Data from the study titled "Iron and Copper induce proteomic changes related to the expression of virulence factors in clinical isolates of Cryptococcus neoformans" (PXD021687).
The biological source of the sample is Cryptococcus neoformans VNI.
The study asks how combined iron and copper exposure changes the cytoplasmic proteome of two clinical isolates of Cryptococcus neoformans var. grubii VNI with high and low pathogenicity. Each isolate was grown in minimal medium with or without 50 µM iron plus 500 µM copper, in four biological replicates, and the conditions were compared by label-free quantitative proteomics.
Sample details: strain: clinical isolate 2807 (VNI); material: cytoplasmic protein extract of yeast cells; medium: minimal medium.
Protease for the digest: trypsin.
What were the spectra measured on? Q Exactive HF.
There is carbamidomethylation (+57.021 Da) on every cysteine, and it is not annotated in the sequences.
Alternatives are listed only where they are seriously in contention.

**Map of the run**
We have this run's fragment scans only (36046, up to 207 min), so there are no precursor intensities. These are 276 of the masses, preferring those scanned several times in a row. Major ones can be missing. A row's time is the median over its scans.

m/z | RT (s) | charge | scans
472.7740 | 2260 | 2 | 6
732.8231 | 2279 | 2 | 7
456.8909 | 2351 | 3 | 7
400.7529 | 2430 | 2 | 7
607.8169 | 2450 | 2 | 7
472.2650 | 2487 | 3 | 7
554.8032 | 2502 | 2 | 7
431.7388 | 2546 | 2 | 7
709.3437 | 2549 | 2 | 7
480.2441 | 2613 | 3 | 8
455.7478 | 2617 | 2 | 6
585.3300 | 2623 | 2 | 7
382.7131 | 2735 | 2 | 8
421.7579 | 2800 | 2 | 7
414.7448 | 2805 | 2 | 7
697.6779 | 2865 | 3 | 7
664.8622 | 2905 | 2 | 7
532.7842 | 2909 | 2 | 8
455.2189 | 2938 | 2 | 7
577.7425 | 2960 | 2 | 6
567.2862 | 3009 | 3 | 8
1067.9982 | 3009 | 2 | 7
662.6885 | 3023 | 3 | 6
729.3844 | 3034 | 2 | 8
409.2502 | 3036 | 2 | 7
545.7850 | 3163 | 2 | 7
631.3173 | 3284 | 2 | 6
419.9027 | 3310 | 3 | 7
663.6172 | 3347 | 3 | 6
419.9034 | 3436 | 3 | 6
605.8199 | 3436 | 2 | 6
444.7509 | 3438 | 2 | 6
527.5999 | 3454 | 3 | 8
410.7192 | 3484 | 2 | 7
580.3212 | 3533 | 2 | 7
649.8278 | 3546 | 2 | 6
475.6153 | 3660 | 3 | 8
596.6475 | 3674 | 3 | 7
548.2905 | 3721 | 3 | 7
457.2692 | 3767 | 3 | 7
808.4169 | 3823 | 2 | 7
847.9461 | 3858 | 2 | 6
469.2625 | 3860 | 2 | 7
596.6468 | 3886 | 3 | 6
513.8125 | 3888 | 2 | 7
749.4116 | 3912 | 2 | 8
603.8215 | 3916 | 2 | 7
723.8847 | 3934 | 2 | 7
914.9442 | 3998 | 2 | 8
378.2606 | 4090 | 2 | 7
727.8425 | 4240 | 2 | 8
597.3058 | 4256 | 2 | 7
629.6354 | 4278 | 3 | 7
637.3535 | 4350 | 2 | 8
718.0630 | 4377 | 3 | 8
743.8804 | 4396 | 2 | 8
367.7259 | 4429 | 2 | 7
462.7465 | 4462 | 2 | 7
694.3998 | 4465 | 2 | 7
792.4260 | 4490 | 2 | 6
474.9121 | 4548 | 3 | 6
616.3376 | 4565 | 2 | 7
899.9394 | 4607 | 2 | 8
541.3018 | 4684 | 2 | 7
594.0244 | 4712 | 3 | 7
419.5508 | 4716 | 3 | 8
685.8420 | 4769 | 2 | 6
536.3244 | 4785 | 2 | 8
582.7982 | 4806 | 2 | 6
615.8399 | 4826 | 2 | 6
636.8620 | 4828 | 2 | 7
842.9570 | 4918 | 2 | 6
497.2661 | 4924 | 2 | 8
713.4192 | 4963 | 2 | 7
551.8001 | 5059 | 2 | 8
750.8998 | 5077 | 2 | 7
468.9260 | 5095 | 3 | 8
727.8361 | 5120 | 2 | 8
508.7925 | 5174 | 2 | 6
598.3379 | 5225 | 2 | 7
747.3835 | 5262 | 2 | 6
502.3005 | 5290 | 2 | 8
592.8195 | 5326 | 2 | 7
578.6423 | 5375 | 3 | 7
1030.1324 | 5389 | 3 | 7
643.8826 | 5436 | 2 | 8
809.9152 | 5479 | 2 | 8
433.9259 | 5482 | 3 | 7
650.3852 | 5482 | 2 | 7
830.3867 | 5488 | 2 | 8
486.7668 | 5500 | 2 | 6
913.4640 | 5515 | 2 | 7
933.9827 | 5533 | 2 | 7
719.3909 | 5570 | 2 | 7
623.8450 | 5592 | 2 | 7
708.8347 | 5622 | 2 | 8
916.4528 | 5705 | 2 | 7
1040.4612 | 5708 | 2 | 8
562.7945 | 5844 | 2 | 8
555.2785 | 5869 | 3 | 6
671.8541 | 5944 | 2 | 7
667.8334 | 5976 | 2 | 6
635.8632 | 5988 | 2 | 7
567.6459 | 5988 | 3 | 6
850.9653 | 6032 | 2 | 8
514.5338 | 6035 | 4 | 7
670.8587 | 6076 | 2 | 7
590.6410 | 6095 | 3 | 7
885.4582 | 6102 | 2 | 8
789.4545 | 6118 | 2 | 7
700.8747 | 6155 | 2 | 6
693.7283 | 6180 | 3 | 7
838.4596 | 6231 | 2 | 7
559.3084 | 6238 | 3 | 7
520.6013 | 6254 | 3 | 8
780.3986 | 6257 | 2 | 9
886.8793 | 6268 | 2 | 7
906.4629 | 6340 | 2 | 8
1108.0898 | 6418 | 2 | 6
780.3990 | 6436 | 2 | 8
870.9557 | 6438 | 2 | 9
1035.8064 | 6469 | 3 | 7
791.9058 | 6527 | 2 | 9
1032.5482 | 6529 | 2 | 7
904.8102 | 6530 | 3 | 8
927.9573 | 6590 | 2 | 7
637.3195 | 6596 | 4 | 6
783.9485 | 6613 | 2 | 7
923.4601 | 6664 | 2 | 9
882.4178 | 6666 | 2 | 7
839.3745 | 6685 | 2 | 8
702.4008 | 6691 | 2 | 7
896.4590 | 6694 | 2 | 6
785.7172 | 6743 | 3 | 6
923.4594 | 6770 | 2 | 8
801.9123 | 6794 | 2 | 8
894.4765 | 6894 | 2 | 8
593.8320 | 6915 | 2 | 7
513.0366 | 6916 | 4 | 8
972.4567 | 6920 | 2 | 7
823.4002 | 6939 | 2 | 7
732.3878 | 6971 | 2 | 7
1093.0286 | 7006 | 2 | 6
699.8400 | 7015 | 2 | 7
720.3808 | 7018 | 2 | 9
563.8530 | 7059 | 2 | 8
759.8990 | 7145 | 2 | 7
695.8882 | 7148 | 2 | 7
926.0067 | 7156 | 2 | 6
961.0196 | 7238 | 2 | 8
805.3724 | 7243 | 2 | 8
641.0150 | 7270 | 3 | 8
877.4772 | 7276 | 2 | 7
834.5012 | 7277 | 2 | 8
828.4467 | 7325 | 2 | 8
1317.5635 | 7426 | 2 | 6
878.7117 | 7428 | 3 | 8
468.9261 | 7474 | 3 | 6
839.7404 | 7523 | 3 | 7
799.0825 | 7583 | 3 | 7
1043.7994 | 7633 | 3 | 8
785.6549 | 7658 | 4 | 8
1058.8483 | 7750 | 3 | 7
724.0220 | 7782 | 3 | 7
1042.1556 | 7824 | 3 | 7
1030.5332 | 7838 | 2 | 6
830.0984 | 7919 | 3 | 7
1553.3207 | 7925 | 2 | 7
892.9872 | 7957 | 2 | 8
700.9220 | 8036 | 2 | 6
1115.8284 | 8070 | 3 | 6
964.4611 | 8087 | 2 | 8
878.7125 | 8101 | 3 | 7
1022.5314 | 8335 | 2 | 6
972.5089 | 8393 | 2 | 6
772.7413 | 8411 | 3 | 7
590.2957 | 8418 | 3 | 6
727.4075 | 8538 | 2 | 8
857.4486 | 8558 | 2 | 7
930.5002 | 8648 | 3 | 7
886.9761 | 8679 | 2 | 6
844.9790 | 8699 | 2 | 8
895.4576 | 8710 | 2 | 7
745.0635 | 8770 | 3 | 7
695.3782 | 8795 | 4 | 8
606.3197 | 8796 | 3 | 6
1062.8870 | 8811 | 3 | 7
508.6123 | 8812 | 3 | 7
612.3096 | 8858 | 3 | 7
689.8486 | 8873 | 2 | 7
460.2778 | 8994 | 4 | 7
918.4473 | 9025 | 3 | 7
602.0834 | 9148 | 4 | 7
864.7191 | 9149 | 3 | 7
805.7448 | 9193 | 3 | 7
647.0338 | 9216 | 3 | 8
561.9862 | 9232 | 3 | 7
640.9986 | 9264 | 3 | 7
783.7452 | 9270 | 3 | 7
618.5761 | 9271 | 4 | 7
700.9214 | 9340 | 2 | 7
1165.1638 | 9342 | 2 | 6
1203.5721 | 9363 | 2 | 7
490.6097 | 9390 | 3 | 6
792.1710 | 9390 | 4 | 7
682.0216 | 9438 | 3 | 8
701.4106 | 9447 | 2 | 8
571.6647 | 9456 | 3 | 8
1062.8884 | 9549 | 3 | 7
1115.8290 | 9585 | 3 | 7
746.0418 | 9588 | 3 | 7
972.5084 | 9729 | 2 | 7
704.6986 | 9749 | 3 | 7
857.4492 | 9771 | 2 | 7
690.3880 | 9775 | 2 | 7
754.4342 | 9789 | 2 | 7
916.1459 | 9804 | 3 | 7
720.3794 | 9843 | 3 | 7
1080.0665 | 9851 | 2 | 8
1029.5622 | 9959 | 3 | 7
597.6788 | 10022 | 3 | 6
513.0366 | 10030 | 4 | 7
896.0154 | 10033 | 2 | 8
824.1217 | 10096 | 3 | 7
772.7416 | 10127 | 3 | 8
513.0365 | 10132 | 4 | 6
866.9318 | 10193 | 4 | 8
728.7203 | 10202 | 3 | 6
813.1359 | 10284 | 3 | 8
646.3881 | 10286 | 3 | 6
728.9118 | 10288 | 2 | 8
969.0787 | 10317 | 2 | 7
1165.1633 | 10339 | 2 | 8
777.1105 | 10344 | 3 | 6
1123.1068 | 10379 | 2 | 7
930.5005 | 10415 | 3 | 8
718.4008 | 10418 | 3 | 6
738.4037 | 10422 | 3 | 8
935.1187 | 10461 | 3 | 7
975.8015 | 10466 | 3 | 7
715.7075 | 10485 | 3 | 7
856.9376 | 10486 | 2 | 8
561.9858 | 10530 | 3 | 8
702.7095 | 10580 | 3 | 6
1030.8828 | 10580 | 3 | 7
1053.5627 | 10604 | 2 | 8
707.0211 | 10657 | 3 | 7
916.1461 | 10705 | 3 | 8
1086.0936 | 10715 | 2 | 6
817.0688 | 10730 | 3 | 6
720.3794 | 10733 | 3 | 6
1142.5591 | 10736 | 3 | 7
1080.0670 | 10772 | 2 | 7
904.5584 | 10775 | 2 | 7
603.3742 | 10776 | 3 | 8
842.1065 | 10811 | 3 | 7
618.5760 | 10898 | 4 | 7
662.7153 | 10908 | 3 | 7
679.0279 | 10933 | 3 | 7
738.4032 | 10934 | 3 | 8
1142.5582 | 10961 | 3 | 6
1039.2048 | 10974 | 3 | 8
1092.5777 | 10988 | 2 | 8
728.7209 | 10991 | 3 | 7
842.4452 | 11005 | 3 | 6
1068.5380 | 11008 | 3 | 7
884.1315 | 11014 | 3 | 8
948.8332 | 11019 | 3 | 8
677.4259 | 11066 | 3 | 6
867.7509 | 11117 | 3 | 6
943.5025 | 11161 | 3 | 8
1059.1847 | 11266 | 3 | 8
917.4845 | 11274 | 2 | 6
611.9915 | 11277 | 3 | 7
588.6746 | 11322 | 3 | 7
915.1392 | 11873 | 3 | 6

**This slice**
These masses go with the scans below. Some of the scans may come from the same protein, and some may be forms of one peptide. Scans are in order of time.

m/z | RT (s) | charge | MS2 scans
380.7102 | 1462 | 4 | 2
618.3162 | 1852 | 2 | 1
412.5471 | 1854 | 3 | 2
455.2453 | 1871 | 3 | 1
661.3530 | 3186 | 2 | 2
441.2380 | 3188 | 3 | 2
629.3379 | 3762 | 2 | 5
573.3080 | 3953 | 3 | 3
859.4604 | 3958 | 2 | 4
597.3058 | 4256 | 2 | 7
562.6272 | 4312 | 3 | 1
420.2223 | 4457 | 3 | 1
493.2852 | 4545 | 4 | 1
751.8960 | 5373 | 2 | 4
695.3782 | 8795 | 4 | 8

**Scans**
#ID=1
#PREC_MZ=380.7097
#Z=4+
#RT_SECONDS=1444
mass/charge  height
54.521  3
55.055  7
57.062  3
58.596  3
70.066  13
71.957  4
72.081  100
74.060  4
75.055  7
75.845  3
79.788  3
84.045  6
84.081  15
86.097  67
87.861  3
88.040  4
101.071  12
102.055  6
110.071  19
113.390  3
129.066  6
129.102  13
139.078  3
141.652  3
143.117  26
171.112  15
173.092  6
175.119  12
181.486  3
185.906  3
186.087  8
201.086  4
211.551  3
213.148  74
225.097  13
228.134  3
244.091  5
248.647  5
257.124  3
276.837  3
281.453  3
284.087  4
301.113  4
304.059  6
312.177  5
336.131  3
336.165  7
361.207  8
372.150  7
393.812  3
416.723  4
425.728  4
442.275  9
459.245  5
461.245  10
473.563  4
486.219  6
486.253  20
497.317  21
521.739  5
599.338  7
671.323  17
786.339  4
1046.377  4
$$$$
Best candidate: KLEDLAESHPPKR
How sure: firm, 99%
Source protein: Alcohol dehydrogenase (NADP ) (CNAG_01896, J9VUF9)
Marked peaks:
70.066  imm P
84.045  imm E-H2O
84.081  imm K-NH3
86.097  imm L/I
88.040  imm D
102.055  imm E
110.071  imm H
175.119  y1
361.207  y6++
416.723  y7-H2O++
425.728  y7++
461.245  y8++
486.253  b4
497.317  y4
599.338  b5

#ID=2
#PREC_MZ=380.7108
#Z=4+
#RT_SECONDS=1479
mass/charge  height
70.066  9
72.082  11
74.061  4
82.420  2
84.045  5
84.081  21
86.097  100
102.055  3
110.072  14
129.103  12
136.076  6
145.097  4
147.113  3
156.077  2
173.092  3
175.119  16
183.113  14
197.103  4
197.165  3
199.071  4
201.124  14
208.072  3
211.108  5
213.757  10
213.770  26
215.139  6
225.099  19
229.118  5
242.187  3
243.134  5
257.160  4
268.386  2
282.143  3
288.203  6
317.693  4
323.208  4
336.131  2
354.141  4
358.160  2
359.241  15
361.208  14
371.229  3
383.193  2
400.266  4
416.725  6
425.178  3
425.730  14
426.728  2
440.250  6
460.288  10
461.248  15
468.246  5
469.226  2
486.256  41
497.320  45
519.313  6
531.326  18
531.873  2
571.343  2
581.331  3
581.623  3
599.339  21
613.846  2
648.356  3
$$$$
The same precursor as scan 1. Shared peaks include scan 1's b4, b5, y1, y4, y6++, y7++ and y8++.
Best candidate: KLEDLAESHPPKR
How sure: firm, 99%
Source protein: Alcohol dehydrogenase (NADP ) (CNAG_01896, J9VUF9)
Marked peaks:
70.066  imm P
84.045  imm E-H2O
84.081  imm K-NH3
86.097  imm L/I
102.055  imm E
110.072  imm H
175.119  y1
197.103  internal-SH-CO
201.124  internal-DL-CO
215.139  internal-LE-CO
225.099  internal-SH
229.118  internal-DL
242.187  b2
243.134  internal-LE
317.693  y5++
323.208  internal-PPK
336.131  internal-ESH-H2O
354.141  internal-ESH
358.160  internal-LED
361.208  y6++
371.229  b3
400.266  y3
416.725  y7-H2O++
425.178  internal-AESH
425.730  y7++
461.248  y8++
468.246  b4-H2O
469.226  b4-NH3
486.256  b4
497.320  y4
571.343  a5
581.331  b5-H2O
599.339  b5

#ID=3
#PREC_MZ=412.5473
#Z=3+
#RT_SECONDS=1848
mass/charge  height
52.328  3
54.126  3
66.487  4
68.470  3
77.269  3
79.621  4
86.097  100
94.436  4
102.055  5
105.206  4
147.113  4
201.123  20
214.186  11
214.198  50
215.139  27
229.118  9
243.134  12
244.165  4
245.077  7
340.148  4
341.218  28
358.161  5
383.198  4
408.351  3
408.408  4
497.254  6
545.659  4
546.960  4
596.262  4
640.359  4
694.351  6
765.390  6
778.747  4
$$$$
Best candidate: LEDLAESHPPK
How sure: firm, 99%
Source protein: Alcohol dehydrogenase (NADP ) (CNAG_01896, J9VUF9)
Marked peaks:
86.097  imm L/I
102.055  imm E
147.113  y1
201.123  internal-DL-CO
215.139  a2
229.118  internal-DL
243.134  b2
244.165  y2
245.077  internal-ED
340.148  b3-H2O
341.218  y3
358.161  b3
383.198  y7++
497.254  y9++
694.351  y6
765.390  y7

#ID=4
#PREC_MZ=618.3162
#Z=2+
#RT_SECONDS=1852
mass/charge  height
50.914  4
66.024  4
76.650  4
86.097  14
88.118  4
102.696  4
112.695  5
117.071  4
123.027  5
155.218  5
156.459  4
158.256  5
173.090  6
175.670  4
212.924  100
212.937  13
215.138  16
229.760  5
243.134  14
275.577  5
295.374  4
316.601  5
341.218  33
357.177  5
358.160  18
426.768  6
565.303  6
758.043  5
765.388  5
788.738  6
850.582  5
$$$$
Same neutral mass as scan 3, at another charge and at about the same time. The peaks in common include scan 3's b2, b3, y3 and y7.
Best candidate: LEDLAESHPPK
How sure: firm, 99%
Source protein: Alcohol dehydrogenase (NADP ) (CNAG_01896, J9VUF9)
Marked peaks:
86.097  imm L/I
215.138  a2
243.134  b2
341.218  y3
358.160  b3
565.303  y5
765.388  y7

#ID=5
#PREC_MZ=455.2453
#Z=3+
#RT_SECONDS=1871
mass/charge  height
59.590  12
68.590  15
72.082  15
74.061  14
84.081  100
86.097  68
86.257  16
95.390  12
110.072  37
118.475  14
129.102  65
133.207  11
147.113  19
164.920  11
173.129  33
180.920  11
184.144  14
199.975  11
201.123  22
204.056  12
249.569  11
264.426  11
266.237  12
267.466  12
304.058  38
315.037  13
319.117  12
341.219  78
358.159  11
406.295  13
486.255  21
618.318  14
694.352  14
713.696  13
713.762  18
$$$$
Compared with scan 3, the neutral mass is about 128.09 Da heavier. Shared peaks include scan 3's y1, y3 and y6. Moved by the same mass: scan 3's b3 to 486.255 (b4 here).
Best candidate: KLEDLAESHPPK
How sure: good, 90%
Source protein: Alcohol dehydrogenase (NADP ) (CNAG_01896, J9VUF9)
Marked peaks:
74.061  y1++
84.081  imm K-NH3
86.097  imm L/I
110.072  imm H
129.102  y1-H2O
147.113  y1
341.219  y3
358.159  internal-LED
486.255  b4
618.318  y11++
694.352  y6

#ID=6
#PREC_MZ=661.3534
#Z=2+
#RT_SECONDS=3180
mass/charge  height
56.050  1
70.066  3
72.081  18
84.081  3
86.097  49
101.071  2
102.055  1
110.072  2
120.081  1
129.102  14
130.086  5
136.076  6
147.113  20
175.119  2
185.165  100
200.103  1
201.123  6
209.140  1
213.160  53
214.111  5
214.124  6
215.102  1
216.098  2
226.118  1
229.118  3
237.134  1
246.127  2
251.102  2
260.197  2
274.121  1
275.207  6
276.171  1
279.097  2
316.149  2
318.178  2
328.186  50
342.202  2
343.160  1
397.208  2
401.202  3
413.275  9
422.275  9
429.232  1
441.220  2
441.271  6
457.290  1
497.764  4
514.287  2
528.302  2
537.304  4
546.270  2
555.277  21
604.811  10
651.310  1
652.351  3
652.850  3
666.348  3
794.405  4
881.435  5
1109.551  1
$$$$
Best candidate: LVDLSQEDFKK
How sure: firm, 99%
Source protein: Alcohol dehydrogenase (NADP ) (CNAG_01896, J9VUF9)
Marked peaks:
72.081  imm V
84.081  imm K-NH3
86.097  imm L/I
101.071  imm Q
102.055  imm E
120.081  imm F
129.102  y1-H2O
130.086  y1-NH3
147.113  y1
185.165  a2
201.123  internal-LS
213.160  b2
215.102  internal-VD
216.098  internal-SQ
229.118  internal-DL
275.207  y2
276.171  internal-FK
316.149  internal-DLS
328.186  b3
413.275  a4
422.275  y3
441.220  y7++
441.271  b4
497.764  y8++
528.302  b5
537.304  y4
546.270  y9-H2O++
555.277  y9++
604.811  y10++
652.351  p-H2O++
652.850  p-H2O++ iso1
666.348  y5
794.405  y6
881.435  y7
1109.551  y9

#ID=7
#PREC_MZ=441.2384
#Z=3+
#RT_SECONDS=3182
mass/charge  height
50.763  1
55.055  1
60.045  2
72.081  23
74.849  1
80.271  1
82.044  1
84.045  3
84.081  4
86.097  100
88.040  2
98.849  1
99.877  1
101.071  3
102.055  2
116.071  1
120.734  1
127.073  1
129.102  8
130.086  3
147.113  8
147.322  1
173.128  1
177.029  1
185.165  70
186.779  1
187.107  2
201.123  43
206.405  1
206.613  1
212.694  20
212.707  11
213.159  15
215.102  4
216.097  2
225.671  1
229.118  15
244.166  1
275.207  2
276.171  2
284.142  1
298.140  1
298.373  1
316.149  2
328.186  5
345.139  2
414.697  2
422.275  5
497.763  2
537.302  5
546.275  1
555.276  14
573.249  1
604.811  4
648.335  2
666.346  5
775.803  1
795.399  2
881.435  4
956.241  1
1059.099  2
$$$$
The same neutral mass as scan 6, in a different charge state and at about the same time. The peaks in common include that scan's y2, y3, y4, y5, y7, y8++, y9++ and y10++.
Best candidate: LVDLSQEDFKK
How sure: firm, 99%
Source protein: Alcohol dehydrogenase (NADP ) (CNAG_01896, J9VUF9)
Marked peaks:
60.045  imm S
72.081  imm V
84.045  imm E-H2O
84.081  imm K-NH3
86.097  imm L/I
88.040  imm D
101.071  imm Q
102.055  imm E
129.102  y1-H2O
130.086  y1-NH3
147.113  y1
173.128  internal-LS-CO
185.165  a2
187.107  internal-VD-CO
201.123  internal-LS
213.159  b2
215.102  internal-VD
216.097  internal-SQ
229.118  internal-DL
275.207  y2
276.171  internal-FK
298.140  internal-DLS-H2O
316.149  internal-DLS
328.186  b3
345.139  internal-SQE
422.275  y3
497.763  y8++
537.302  y4
546.275  y9-H2O++
555.276  y9++
604.811  y10++
648.335  y5-H2O
666.346  y5
881.435  y7

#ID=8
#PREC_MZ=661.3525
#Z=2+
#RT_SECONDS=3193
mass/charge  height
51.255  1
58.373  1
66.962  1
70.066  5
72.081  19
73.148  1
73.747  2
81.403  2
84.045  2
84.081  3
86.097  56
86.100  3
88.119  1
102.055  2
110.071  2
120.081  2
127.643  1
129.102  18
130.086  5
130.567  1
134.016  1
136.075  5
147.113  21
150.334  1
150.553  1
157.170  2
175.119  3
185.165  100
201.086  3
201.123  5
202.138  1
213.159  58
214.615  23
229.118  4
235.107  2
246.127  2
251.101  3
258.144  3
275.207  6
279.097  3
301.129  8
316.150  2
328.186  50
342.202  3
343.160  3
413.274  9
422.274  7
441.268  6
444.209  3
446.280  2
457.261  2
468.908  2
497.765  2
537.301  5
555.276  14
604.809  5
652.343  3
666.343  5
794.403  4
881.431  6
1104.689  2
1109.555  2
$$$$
Same precursor as scan 6 and at about the same time. Shared peaks include scan 6's y4, y5, y6, y7, y8++, y9, y9++ and y10++.
Best candidate: LVDLSQEDFKK
How sure: firm, 99%
Source protein: Alcohol dehydrogenase (NADP ) (CNAG_01896, J9VUF9)
Marked peaks:
72.081  imm V
84.045  imm E-H2O
84.081  imm K-NH3
86.097  imm L/I
102.055  imm E
120.081  imm F
129.102  y1-H2O
130.086  y1-NH3
147.113  y1
185.165  a2
201.123  internal-LS
213.159  b2
229.118  internal-DL
275.207  y2
316.150  internal-DLS
328.186  b3
413.274  a4
422.274  y3
441.268  b4
444.209  internal-DLSQ
497.765  y8++
537.301  y4
555.276  y9++
604.809  y10++
652.343  p-H2O++
666.343  y5
794.403  y6
881.431  y7
1109.555  y9

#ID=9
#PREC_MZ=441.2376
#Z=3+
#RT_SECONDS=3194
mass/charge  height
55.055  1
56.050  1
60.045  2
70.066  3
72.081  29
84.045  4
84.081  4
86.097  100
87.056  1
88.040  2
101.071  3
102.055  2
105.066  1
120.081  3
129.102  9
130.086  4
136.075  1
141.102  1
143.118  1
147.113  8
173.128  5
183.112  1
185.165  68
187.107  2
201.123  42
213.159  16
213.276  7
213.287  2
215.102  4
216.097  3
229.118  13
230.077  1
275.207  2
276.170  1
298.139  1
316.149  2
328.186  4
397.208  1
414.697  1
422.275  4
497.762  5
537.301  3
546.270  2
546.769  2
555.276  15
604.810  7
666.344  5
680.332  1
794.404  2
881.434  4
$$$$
Same neutral mass as scan 8, in a different charge state and at about the same time. The peaks in common include that scan's y3, y4, y5, y6, y7, y8++, y9++ and y10++.
Best candidate: LVDLSQEDFKK
How sure: firm, 99%
Source protein: Alcohol dehydrogenase (NADP ) (CNAG_01896, J9VUF9)
Marked peaks:
60.045  imm S
72.081  imm V
84.045  imm E-H2O
84.081  imm K-NH3
86.097  imm L/I
88.040  imm D
101.071  imm Q
102.055  imm E
120.081  imm F
129.102  y1-H2O
130.086  y1-NH3
147.113  y1
173.128  internal-LS-CO
183.112  internal-LS-H2O
185.165  a2
187.107  internal-VD-CO
201.123  internal-LS
213.159  b2
215.102  internal-VD
216.097  internal-SQ
229.118  internal-DL
275.207  y2
276.170  internal-FK
298.139  internal-DLS-H2O
316.149  internal-DLS
328.186  b3
422.275  y3
497.762  y8++
537.301  y4
546.270  y9-H2O++
546.769  y9-H2O++ iso1
555.276  y9++
604.810  y10++
666.344  y5
794.404  y6
881.434  y7

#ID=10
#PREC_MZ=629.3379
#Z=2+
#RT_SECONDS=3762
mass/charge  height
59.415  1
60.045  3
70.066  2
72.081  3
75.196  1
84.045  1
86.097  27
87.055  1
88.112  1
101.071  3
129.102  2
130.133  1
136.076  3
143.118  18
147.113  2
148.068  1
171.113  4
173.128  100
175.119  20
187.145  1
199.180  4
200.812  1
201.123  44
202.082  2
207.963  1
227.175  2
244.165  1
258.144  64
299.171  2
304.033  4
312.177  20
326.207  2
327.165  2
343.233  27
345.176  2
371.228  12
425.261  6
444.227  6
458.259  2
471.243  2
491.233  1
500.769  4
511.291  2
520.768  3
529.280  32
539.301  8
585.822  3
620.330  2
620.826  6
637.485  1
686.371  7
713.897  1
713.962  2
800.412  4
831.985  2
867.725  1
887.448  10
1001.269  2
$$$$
Best candidate: SIGISNFNIHR
How sure: firm, 99%
Source protein: Alcohol dehydrogenase (NADP ) (CNAG_01896, J9VUF9)
Marked peaks:
60.045  a1
86.097  imm L/I
87.055  imm N
143.118  internal-IG-CO
171.113  internal-IG
173.128  a2
175.119  y1
201.123  b2
202.082  internal-SN
258.144  b3
312.177  y2
343.233  a4
371.228  b4
425.261  y3
444.227  y7++
458.259  b5
500.769  y8++
520.768  y9-NH3++
529.280  y9++
539.301  y4
585.822  y10++
620.330  p-H2O++
620.826  p-NH3++
686.371  y5
800.412  y6
887.448  y7

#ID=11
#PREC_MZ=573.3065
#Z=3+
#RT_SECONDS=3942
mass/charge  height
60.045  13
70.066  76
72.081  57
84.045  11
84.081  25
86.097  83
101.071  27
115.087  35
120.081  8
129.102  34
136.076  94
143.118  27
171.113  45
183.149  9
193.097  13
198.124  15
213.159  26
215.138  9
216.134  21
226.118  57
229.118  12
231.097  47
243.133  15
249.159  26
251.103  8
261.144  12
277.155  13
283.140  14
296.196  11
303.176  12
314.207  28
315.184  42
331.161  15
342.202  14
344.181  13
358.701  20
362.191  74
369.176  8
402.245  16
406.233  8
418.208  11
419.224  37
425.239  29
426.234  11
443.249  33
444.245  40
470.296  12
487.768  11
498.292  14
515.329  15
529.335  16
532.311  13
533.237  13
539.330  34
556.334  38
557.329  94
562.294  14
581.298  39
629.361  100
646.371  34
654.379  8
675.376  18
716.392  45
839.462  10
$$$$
Best candidate: SKDILPQGYSPLGGTGK
How sure: firm, 99%
Source protein: Alcohol dehydrogenase (NADP ) (CNAG_01896, J9VUF9)
Marked peaks:
60.045  a1
70.066  imm P
84.045  imm Q-NH3
84.081  imm K-NH3
86.097  imm L/I
101.071  imm Q
129.102  y1-H2O
136.076  imm Y
143.118  internal-LG-CO
171.113  internal-LG
198.124  b2-H2O
216.134  b2
226.118  internal-PQ
229.118  internal-DI
251.103  internal-YS
283.140  internal-PQG
315.184  y7++
331.161  b3
342.202  internal-DIL
358.701  y8++
419.224  y5
426.234  b4-H2O
444.245  b4
470.296  internal-KDIL
529.335  a5
532.311  y6
533.237  internal-PQGYS
557.329  b5
581.298  y12++
629.361  y7
654.379  b6
716.392  y8
839.462  b8

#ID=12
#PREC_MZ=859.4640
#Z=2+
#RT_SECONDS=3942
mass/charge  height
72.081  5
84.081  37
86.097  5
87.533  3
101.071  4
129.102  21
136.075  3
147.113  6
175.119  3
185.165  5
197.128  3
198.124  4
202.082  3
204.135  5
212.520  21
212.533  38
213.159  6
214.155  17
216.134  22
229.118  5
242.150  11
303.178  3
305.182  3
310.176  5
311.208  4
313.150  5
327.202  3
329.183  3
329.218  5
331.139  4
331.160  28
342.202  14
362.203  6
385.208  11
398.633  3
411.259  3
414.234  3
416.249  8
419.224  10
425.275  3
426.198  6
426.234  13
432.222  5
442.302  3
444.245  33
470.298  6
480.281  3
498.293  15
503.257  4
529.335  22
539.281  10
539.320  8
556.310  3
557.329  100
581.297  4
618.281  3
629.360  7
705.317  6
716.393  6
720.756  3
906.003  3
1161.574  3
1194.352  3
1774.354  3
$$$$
Same neutral mass as scan 11, in a different charge state and at about the same time. The peaks in common include that scan's b2, b3, b4, b5, y5, y7, y8 and y12++.
Best candidate: SKDILPQGYSPLGGTGK
How sure: firm, 99%
Source protein: Alcohol dehydrogenase (NADP ) (CNAG_01896, J9VUF9)
Marked peaks:
84.081  imm K-NH3
86.097  imm L/I
101.071  imm Q
129.102  y1-H2O
136.075  imm Y
147.113  y1
198.124  b2-H2O
204.135  y2
216.134  b2
229.118  internal-DI
305.182  y3
313.150  b3-H2O
329.183  internal-LGGT
331.160  b3
342.202  internal-DIL
362.203  y4
416.249  a4
419.224  y5
426.234  b4-H2O
444.245  b4
470.298  internal-KDIL
529.335  a5
539.320  b5-H2O
557.329  b5
581.297  y12++
629.360  y7
716.393  y8

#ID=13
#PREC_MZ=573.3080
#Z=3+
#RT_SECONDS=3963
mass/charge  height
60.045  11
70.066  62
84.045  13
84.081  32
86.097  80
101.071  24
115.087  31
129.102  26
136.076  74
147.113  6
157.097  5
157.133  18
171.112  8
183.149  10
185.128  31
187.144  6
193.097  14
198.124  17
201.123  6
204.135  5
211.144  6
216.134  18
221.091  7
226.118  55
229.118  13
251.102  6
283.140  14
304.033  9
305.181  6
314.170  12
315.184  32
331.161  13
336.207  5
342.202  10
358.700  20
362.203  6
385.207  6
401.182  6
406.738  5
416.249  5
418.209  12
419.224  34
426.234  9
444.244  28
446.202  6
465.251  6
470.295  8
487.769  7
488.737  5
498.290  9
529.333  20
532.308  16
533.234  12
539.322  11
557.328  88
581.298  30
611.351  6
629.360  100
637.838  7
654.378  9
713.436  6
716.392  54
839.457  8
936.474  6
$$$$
Same precursor as scan 11 and at about the same time. Recurring here: scan 11's b8, y5, y6, y7, y7++, y8, y8++ and y12++.
Best candidate: SKDILPQGYSPLGGTGK
How sure: firm, 99%
Source protein: Alcohol dehydrogenase (NADP ) (CNAG_01896, J9VUF9)
Marked peaks:
60.045  a1
70.066  imm P
84.045  imm Q-NH3
84.081  imm K-NH3
86.097  imm L/I
101.071  imm Q
129.102  y1-H2O
136.076  imm Y
147.113  y1
171.112  internal-LG
183.149  internal-LP-CO
193.097  internal-GY-CO
198.124  b2-H2O
201.123  internal-DI-CO
204.135  y2
211.144  internal-LP
216.134  b2
221.091  internal-GY
226.118  internal-PQ
229.118  internal-DI
251.102  internal-YS
283.140  internal-PQG
305.181  y3
315.184  y7++
331.161  b3
342.202  internal-DIL
358.700  y8++
362.203  y4
416.249  a4
419.224  y5
426.234  b4-H2O
444.244  b4
446.202  internal-PQGY
470.295  internal-KDIL
529.333  a5
532.308  y6
533.234  internal-PQGYS
539.322  b5-H2O
557.328  b5
581.298  y12++
611.351  y7-H2O
629.360  y7
637.838  y13++
654.378  b6
716.392  y8
839.457  b8
936.474  y10

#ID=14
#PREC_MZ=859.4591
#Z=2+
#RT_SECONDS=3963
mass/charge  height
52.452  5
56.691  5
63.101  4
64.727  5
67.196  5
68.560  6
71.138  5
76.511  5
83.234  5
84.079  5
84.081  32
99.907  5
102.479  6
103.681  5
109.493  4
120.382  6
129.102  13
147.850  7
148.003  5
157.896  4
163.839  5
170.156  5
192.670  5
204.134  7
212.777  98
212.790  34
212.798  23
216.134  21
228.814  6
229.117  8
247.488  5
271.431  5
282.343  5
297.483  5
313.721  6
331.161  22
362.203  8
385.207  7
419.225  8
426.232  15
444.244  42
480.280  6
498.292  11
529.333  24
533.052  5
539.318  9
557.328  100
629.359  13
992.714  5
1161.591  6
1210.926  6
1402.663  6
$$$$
The same neutral mass as scan 13, at another charge and at about the same time. The peaks in common include scan 13's b2, b3, b4, b5, y2, y4, y5 and y7.
Best candidate: SKDILPQGYSPLGGTGK
How sure: firm, 99%
Source protein: Alcohol dehydrogenase (NADP ) (CNAG_01896, J9VUF9)
Marked peaks:
84.081  imm K-NH3
129.102  y1-H2O
204.134  y2
216.134  b2
331.161  b3
362.203  y4
419.225  y5
426.232  b4-H2O
444.244  b4
529.333  a5
539.318  b5-H2O
557.328  b5
629.359  y7
1161.591  y12

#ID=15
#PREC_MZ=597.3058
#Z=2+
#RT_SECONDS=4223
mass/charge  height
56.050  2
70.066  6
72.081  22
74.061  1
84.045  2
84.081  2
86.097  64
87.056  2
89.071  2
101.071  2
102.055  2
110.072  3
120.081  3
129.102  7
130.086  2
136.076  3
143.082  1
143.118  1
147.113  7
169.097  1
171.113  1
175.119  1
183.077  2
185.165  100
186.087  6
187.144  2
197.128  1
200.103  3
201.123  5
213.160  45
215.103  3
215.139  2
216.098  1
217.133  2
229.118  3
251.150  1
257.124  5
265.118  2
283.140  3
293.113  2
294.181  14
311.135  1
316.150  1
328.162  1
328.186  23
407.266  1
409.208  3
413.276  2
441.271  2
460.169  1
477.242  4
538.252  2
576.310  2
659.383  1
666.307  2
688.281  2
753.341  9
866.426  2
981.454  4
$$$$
Compared with scan 8, this peptide measures about 128.09 Da lighter. Recurring here: that scan's b2, b3, b4 and y1. Shifted by that mass: that scan's y3 to 294.181 (y2 here), y4 to 409.208 (y3 here), y5 to 538.252 (y4 here), y6 to 666.307 (y5 here), y7 to 753.341 (y6 here).
Best candidate: LVDLSQEDFK
How sure: firm, 99%
Source protein: Alcohol dehydrogenase (NADP ) (CNAG_01896, J9VUF9)
Marked peaks:
72.081  imm V
84.045  imm E-H2O
84.081  imm K-NH3
86.097  imm L/I
101.071  imm Q
102.055  imm E
120.081  imm F
129.102  y1-H2O
130.086  y1-NH3
147.113  y1
185.165  a2
201.123  internal-LS
213.160  b2
215.103  internal-VD
216.098  internal-SQ
229.118  internal-DL
294.181  y2
316.150  internal-DLS
328.186  b3
409.208  y3
413.276  a4
441.271  b4
460.169  internal-SQED
538.252  y4
666.307  y5
753.341  y6
866.426  y7
981.454  y8

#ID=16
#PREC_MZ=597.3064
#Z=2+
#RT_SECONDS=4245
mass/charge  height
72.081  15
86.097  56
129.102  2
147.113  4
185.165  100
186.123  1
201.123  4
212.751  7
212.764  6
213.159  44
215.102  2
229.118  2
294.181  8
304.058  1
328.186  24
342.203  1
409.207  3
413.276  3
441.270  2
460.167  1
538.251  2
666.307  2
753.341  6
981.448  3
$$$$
The same precursor as scan 15 and at about the same time. Recurring here: scan 15's b4, y1, y2, y3, y4, y5, y6 and y8.
Best candidate: LVDLSQEDFK
How sure: firm, 99%
Source protein: Alcohol dehydrogenase (NADP ) (CNAG_01896, J9VUF9)
Marked peaks:
72.081  imm V
86.097  imm L/I
129.102  y1-H2O
147.113  y1
185.165  a2
201.123  internal-LS
213.159  b2
215.102  internal-VD
229.118  internal-DL
294.181  y2
328.186  b3
409.207  y3
413.276  a4
441.270  b4
460.167  internal-SQED
538.251  y4
666.307  y5
753.341  y6
981.448  y8

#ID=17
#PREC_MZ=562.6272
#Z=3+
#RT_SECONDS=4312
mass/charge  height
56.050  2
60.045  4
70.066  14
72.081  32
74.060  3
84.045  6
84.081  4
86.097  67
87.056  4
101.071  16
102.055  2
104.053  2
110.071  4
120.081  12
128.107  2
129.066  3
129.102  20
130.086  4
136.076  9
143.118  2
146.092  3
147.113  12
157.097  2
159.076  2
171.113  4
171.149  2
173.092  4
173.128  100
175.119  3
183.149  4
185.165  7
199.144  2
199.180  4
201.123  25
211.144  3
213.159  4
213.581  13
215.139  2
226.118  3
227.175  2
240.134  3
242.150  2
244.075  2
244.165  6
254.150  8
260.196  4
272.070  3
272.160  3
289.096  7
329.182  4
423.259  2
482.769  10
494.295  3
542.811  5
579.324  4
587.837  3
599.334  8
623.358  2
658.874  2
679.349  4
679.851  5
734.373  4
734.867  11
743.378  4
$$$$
Best candidate: SIQCPQHELVAYLK
How sure: firm, 99%
Source protein: Alcohol dehydrogenase (NADP ) (CNAG_01896, J9VUF9)
Marked peaks:
60.045  a1
70.066  imm P
72.081  imm V
74.060  y1++
84.045  imm E-H2O
84.081  imm K-NH3
86.097  imm L/I
101.071  imm Q
102.055  imm E
110.071  imm H
129.102  y1-H2O
130.086  y1-NH3
136.076  imm Y
143.118  internal-VA-CO
147.113  y1
171.113  internal-VA
173.128  a2
185.165  internal-LV-CO
201.123  b2
213.159  internal-LV
226.118  internal-PQ
242.150  internal-IQ
260.196  y2
289.096  internal-QC
329.182  b3
423.259  y3
494.295  y4
599.334  y10++
679.349  y11++
679.851  y11++ iso1
734.373  y12-H2O++
734.867  y12-NH3++
743.378  y12++

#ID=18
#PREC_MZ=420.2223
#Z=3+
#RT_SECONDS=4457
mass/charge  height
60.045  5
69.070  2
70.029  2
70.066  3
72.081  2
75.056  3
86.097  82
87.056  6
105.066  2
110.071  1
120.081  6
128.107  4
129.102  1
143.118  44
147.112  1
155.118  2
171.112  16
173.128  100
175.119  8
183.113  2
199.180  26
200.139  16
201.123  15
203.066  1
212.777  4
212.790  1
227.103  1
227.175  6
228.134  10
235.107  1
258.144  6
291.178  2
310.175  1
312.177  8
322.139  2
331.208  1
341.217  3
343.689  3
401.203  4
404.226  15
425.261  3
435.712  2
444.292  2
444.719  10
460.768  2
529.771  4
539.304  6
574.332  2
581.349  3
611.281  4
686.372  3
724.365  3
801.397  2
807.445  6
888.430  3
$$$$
Against scan 10, this peptide measures about 0.98 Da heavier. Recurring here: that scan's b2, b3, y1, y2, y3, y4 and y5. Shifted by that mass, divided by the ion's charge: scan 10's y6 to 801.397, y7 to 888.430, y7++ to 444.719, y9++ to 529.771.
Best candidate: SIGISN[Deamidated]FNIHR
How sure: firm, 99%
Source protein: Alcohol dehydrogenase (NADP ) (CNAG_01896, J9VUF9)
Marked peaks:
60.045  a1
86.097  imm L/I
87.056  imm N
110.071  imm H
120.081  imm F
143.118  internal-IG-CO
171.112  internal-IG
173.128  a2
175.119  y1
183.113  b2-H2O
200.139  internal-NI-CO
201.123  b2
203.066  internal-SN[Deamidated]
228.134  internal-NI
258.144  b3
312.177  y2
343.689  y5++
401.203  y6++
425.261  y3
435.712  y7-H2O++
444.719  y7++
529.771  y9++
539.304  y4
686.372  y5
801.397  y6
888.430  y7

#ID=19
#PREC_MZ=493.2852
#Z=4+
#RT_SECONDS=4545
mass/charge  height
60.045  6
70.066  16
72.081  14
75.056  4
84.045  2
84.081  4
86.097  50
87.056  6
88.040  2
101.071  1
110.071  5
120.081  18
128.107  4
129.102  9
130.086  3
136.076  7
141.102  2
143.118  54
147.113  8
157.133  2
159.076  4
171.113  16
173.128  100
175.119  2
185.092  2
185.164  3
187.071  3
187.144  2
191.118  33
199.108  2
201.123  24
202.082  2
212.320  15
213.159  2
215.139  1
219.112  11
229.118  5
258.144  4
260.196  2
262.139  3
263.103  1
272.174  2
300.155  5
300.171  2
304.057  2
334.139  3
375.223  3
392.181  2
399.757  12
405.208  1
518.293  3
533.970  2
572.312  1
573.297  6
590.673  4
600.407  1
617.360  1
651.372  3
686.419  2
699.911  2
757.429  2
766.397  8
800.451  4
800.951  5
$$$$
Relative to scan 10, this peptide measures about 712.45 Da heavier. The peaks in common include scan 10's b2 and b3. Shifted by that mass, divided by the ion's charge: scan 10's y7++ to 800.451 (y13++ here).
Best candidate: SIGISNFNIHRTEKLLK
How sure: good, 90%
Source protein: Alcohol dehydrogenase (NADP ) (CNAG_01896, J9VUF9)
Marked peaks:
60.045  a1
84.045  imm E-H2O
84.081  imm K-NH3
86.097  imm L/I
87.056  imm N
110.071  imm H
120.081  imm F
129.102  y1-H2O
130.086  y1-NH3
143.118  internal-IG-CO
147.113  y1
171.113  internal-IG
173.128  a2
187.144  y3++
201.123  b2
202.082  internal-SN
258.144  b3
260.196  y2
533.970  y13+++
590.673  y15+++
699.911  y11++
800.451  y13++
800.951  y13++ iso1

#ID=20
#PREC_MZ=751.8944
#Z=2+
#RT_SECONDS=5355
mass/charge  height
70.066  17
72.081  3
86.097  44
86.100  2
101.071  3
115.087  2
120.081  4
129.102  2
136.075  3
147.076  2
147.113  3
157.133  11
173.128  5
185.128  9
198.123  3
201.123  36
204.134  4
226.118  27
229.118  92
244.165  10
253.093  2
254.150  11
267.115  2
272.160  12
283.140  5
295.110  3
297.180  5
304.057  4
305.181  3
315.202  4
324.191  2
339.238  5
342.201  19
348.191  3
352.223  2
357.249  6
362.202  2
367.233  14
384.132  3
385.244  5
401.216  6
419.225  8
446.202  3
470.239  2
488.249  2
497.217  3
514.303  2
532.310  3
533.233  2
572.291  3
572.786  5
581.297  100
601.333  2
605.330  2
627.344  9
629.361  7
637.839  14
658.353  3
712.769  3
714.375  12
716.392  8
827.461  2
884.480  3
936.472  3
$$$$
Compared with scan 11, the neutral mass is about 215.12 Da lighter. The peaks in common include scan 11's y5, y6, y7, y8 and y12++. Shifted by that mass: that scan's b4 to 229.118 (b2 here), b5 to 342.201 (b3 here).
Best candidate: DILPQGYSPLGGTGK
How sure: firm, 99%
Source protein: Alcohol dehydrogenase (NADP ) (CNAG_01896, J9VUF9)
Marked peaks:
70.066  imm P
86.097  imm L/I
101.071  imm Q
129.102  y1-H2O
136.075  imm Y
147.113  y1
198.123  internal-PQ-CO
201.123  a2
204.134  y2
226.118  internal-PQ
229.118  b2
283.140  internal-PQG
305.181  y3
324.191  b3-H2O
342.201  b3
362.202  y4
401.216  y5-H2O
419.225  y5
446.202  internal-PQGY
532.310  y6
533.233  internal-PQGYS
572.291  y12-H2O++
572.786  y12-NH3++
581.297  y12++
629.361  y7
637.839  y13++
716.392  y8
936.472  y10
Probable second peptide in the scan: AISIFSGISPSQAPK/2 at m/z 751.91, with b2 185.128, y2 244.165, b3 272.160, y3 315.202, b4 385.244, y6 627.344, y7 714.375, y8 827.461, y9 884.480

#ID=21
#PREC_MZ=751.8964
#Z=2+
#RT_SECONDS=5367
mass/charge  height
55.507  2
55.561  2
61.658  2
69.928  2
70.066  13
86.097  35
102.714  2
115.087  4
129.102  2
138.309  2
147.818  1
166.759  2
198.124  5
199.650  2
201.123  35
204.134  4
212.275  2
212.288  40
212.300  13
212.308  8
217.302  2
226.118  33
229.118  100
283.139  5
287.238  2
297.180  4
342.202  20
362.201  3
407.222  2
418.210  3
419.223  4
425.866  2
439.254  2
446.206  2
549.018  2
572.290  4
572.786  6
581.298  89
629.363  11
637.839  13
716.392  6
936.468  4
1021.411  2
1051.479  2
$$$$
The same precursor as scan 20 and at about the same time. The peaks in common include that scan's y2, y4, y5, y7, y8, y10, y12++ and y13++.
Best candidate: DILPQGYSPLGGTGK
How sure: firm, 99%
Source protein: Alcohol dehydrogenase (NADP ) (CNAG_01896, J9VUF9)
Marked peaks:
70.066  imm P
86.097  imm L/I
129.102  y1-H2O
198.124  internal-PQ-CO
201.123  a2
204.134  y2
226.118  internal-PQ
229.118  b2
283.139  internal-PQG
342.202  b3
362.201  y4
419.223  y5
439.254  b4
446.206  internal-PQGY
572.290  y12-H2O++
572.786  y12-NH3++
581.298  y12++
629.363  y7
637.839  y13++
716.392  y8
936.468  y10

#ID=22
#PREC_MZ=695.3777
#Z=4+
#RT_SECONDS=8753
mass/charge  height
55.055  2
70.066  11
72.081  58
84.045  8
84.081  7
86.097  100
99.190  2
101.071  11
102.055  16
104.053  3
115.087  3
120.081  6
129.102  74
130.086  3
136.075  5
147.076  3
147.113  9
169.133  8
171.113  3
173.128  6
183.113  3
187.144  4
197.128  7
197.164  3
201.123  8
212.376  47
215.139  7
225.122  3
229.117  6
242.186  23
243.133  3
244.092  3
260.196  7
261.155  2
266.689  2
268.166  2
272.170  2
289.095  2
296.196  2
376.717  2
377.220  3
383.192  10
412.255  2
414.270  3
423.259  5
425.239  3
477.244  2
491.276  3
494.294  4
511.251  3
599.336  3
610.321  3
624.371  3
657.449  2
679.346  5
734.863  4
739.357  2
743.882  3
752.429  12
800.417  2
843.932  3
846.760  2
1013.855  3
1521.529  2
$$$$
Relative to scan 17, this peptide measures about 1092.62 Da heavier. Recurring here: that scan's y1, y2, y3, y4, y10++ and y11++.
Best candidate: IKPVADQVELSIQCPQHELVAYLK
How sure: good, 90%
Source protein: Alcohol dehydrogenase (NADP ) (CNAG_01896, J9VUF9)
Marked peaks:
70.066  imm P
72.081  imm V
84.045  imm E-H2O
84.081  imm K-NH3
86.097  imm L/I
101.071  imm Q
102.055  imm E
129.102  y1-H2O
130.086  y1-NH3
136.075  imm Y
147.113  y1
169.133  internal-PV-CO
171.113  internal-VA
173.128  internal-LS-CO
183.113  internal-LS-H2O
197.128  internal-PV
201.123  internal-LS
215.139  internal-EL-CO
225.122  internal-EL-H2O
229.117  internal-VE
242.186  b2
243.133  internal-EL
244.092  internal-DQ
260.196  y2
268.166  internal-PVA
289.095  internal-QC
376.717  b7++
383.192  internal-PVAD
423.259  y3
494.294  y4
511.251  internal-PVADQ
599.336  y10++
610.321  internal-PVADQV
624.371  b6
679.346  y11++
734.863  y12-NH3++
752.429  b7

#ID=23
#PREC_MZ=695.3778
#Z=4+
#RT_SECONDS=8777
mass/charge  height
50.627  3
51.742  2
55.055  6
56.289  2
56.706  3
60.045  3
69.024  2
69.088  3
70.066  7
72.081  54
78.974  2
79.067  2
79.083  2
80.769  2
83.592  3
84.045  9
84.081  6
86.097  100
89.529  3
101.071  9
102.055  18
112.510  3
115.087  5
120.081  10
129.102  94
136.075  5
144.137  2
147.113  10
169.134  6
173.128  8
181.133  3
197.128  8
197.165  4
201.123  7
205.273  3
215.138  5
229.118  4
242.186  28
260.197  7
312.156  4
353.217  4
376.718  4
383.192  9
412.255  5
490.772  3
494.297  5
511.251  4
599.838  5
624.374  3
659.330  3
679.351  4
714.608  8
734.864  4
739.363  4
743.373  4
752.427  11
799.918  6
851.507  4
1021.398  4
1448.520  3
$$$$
The same precursor as scan 22 and at about the same time. Recurring here: that scan's b2, b6, b7, b7++, y1, y2, y4 and y11++.
Best candidate: IKPVADQVELSIQCPQHELVAYLK
How sure: good, 90%
Source protein: Alcohol dehydrogenase (NADP ) (CNAG_01896, J9VUF9)
Marked peaks:
60.045  imm S
70.066  imm P
72.081  imm V
84.045  imm E-H2O
84.081  imm K-NH3
86.097  imm L/I
101.071  imm Q
102.055  imm E
129.102  y1-H2O
136.075  imm Y
147.113  y1
169.134  internal-PV-CO
173.128  internal-LS-CO
197.128  internal-PV
201.123  internal-LS
229.118  internal-VE
242.186  b2
260.197  y2
376.718  b7++
383.192  internal-PVAD
490.772  b9++
494.297  y4
511.251  internal-PVADQ
624.374  b6
679.351  y11++
734.864  y12-NH3++
743.373  y12++
752.427  b7
799.918  y13++
851.507  b8

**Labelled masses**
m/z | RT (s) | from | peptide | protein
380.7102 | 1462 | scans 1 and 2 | KLEDLAESHPPKR | Alcohol dehydrogenase (NADP ) (J9VUF9)
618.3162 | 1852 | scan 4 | LEDLAESHPPK | Alcohol dehydrogenase (NADP ) (J9VUF9)
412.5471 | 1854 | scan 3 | LEDLAESHPPK | Alcohol dehydrogenase (NADP ) (J9VUF9)
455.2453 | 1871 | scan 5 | KLEDLAESHPPK | Alcohol dehydrogenase (NADP ) (J9VUF9)
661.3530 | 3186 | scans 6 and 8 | LVDLSQEDFKK | Alcohol dehydrogenase (NADP ) (J9VUF9)
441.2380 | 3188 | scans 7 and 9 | LVDLSQEDFKK | Alcohol dehydrogenase (NADP ) (J9VUF9)
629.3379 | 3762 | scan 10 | SIGISNFNIHR | Alcohol dehydrogenase (NADP ) (J9VUF9)
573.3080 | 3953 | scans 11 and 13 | SKDILPQGYSPLGGTGK | Alcohol dehydrogenase (NADP ) (J9VUF9)
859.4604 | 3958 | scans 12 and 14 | SKDILPQGYSPLGGTGK | Alcohol dehydrogenase (NADP ) (J9VUF9)
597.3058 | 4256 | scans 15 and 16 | LVDLSQEDFK | Alcohol dehydrogenase (NADP ) (J9VUF9)
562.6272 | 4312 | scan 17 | SIQCPQHELVAYLK | Alcohol dehydrogenase (NADP ) (J9VUF9)
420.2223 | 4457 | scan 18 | SIGISN[Deamidated]FNIHR | Alcohol dehydrogenase (NADP ) (J9VUF9)
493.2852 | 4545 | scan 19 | SIGISNFNIHRTEKLLK | Alcohol dehydrogenase (NADP ) (J9VUF9)
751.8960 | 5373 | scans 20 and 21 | DILPQGYSPLGGTGK | Alcohol dehydrogenase (NADP ) (J9VUF9)
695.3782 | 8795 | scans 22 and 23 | IKPVADQVELSIQCPQHELVAYLK | Alcohol dehydrogenase (NADP ) (J9VUF9)

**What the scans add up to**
- Scans 1, 2, 3, 4, 5, 6, 7, 8, 9, 10, 11, 12, 13, 14, 15, 16, 17, 18, 19, 20, 21, 22 and 23: 11 peptides of Alcohol dehydrogenase (NADP ) (CNAG_01896, J9VUF9). These scans cover residues 165-181, 185-225 and 276-298 of its 333 residues.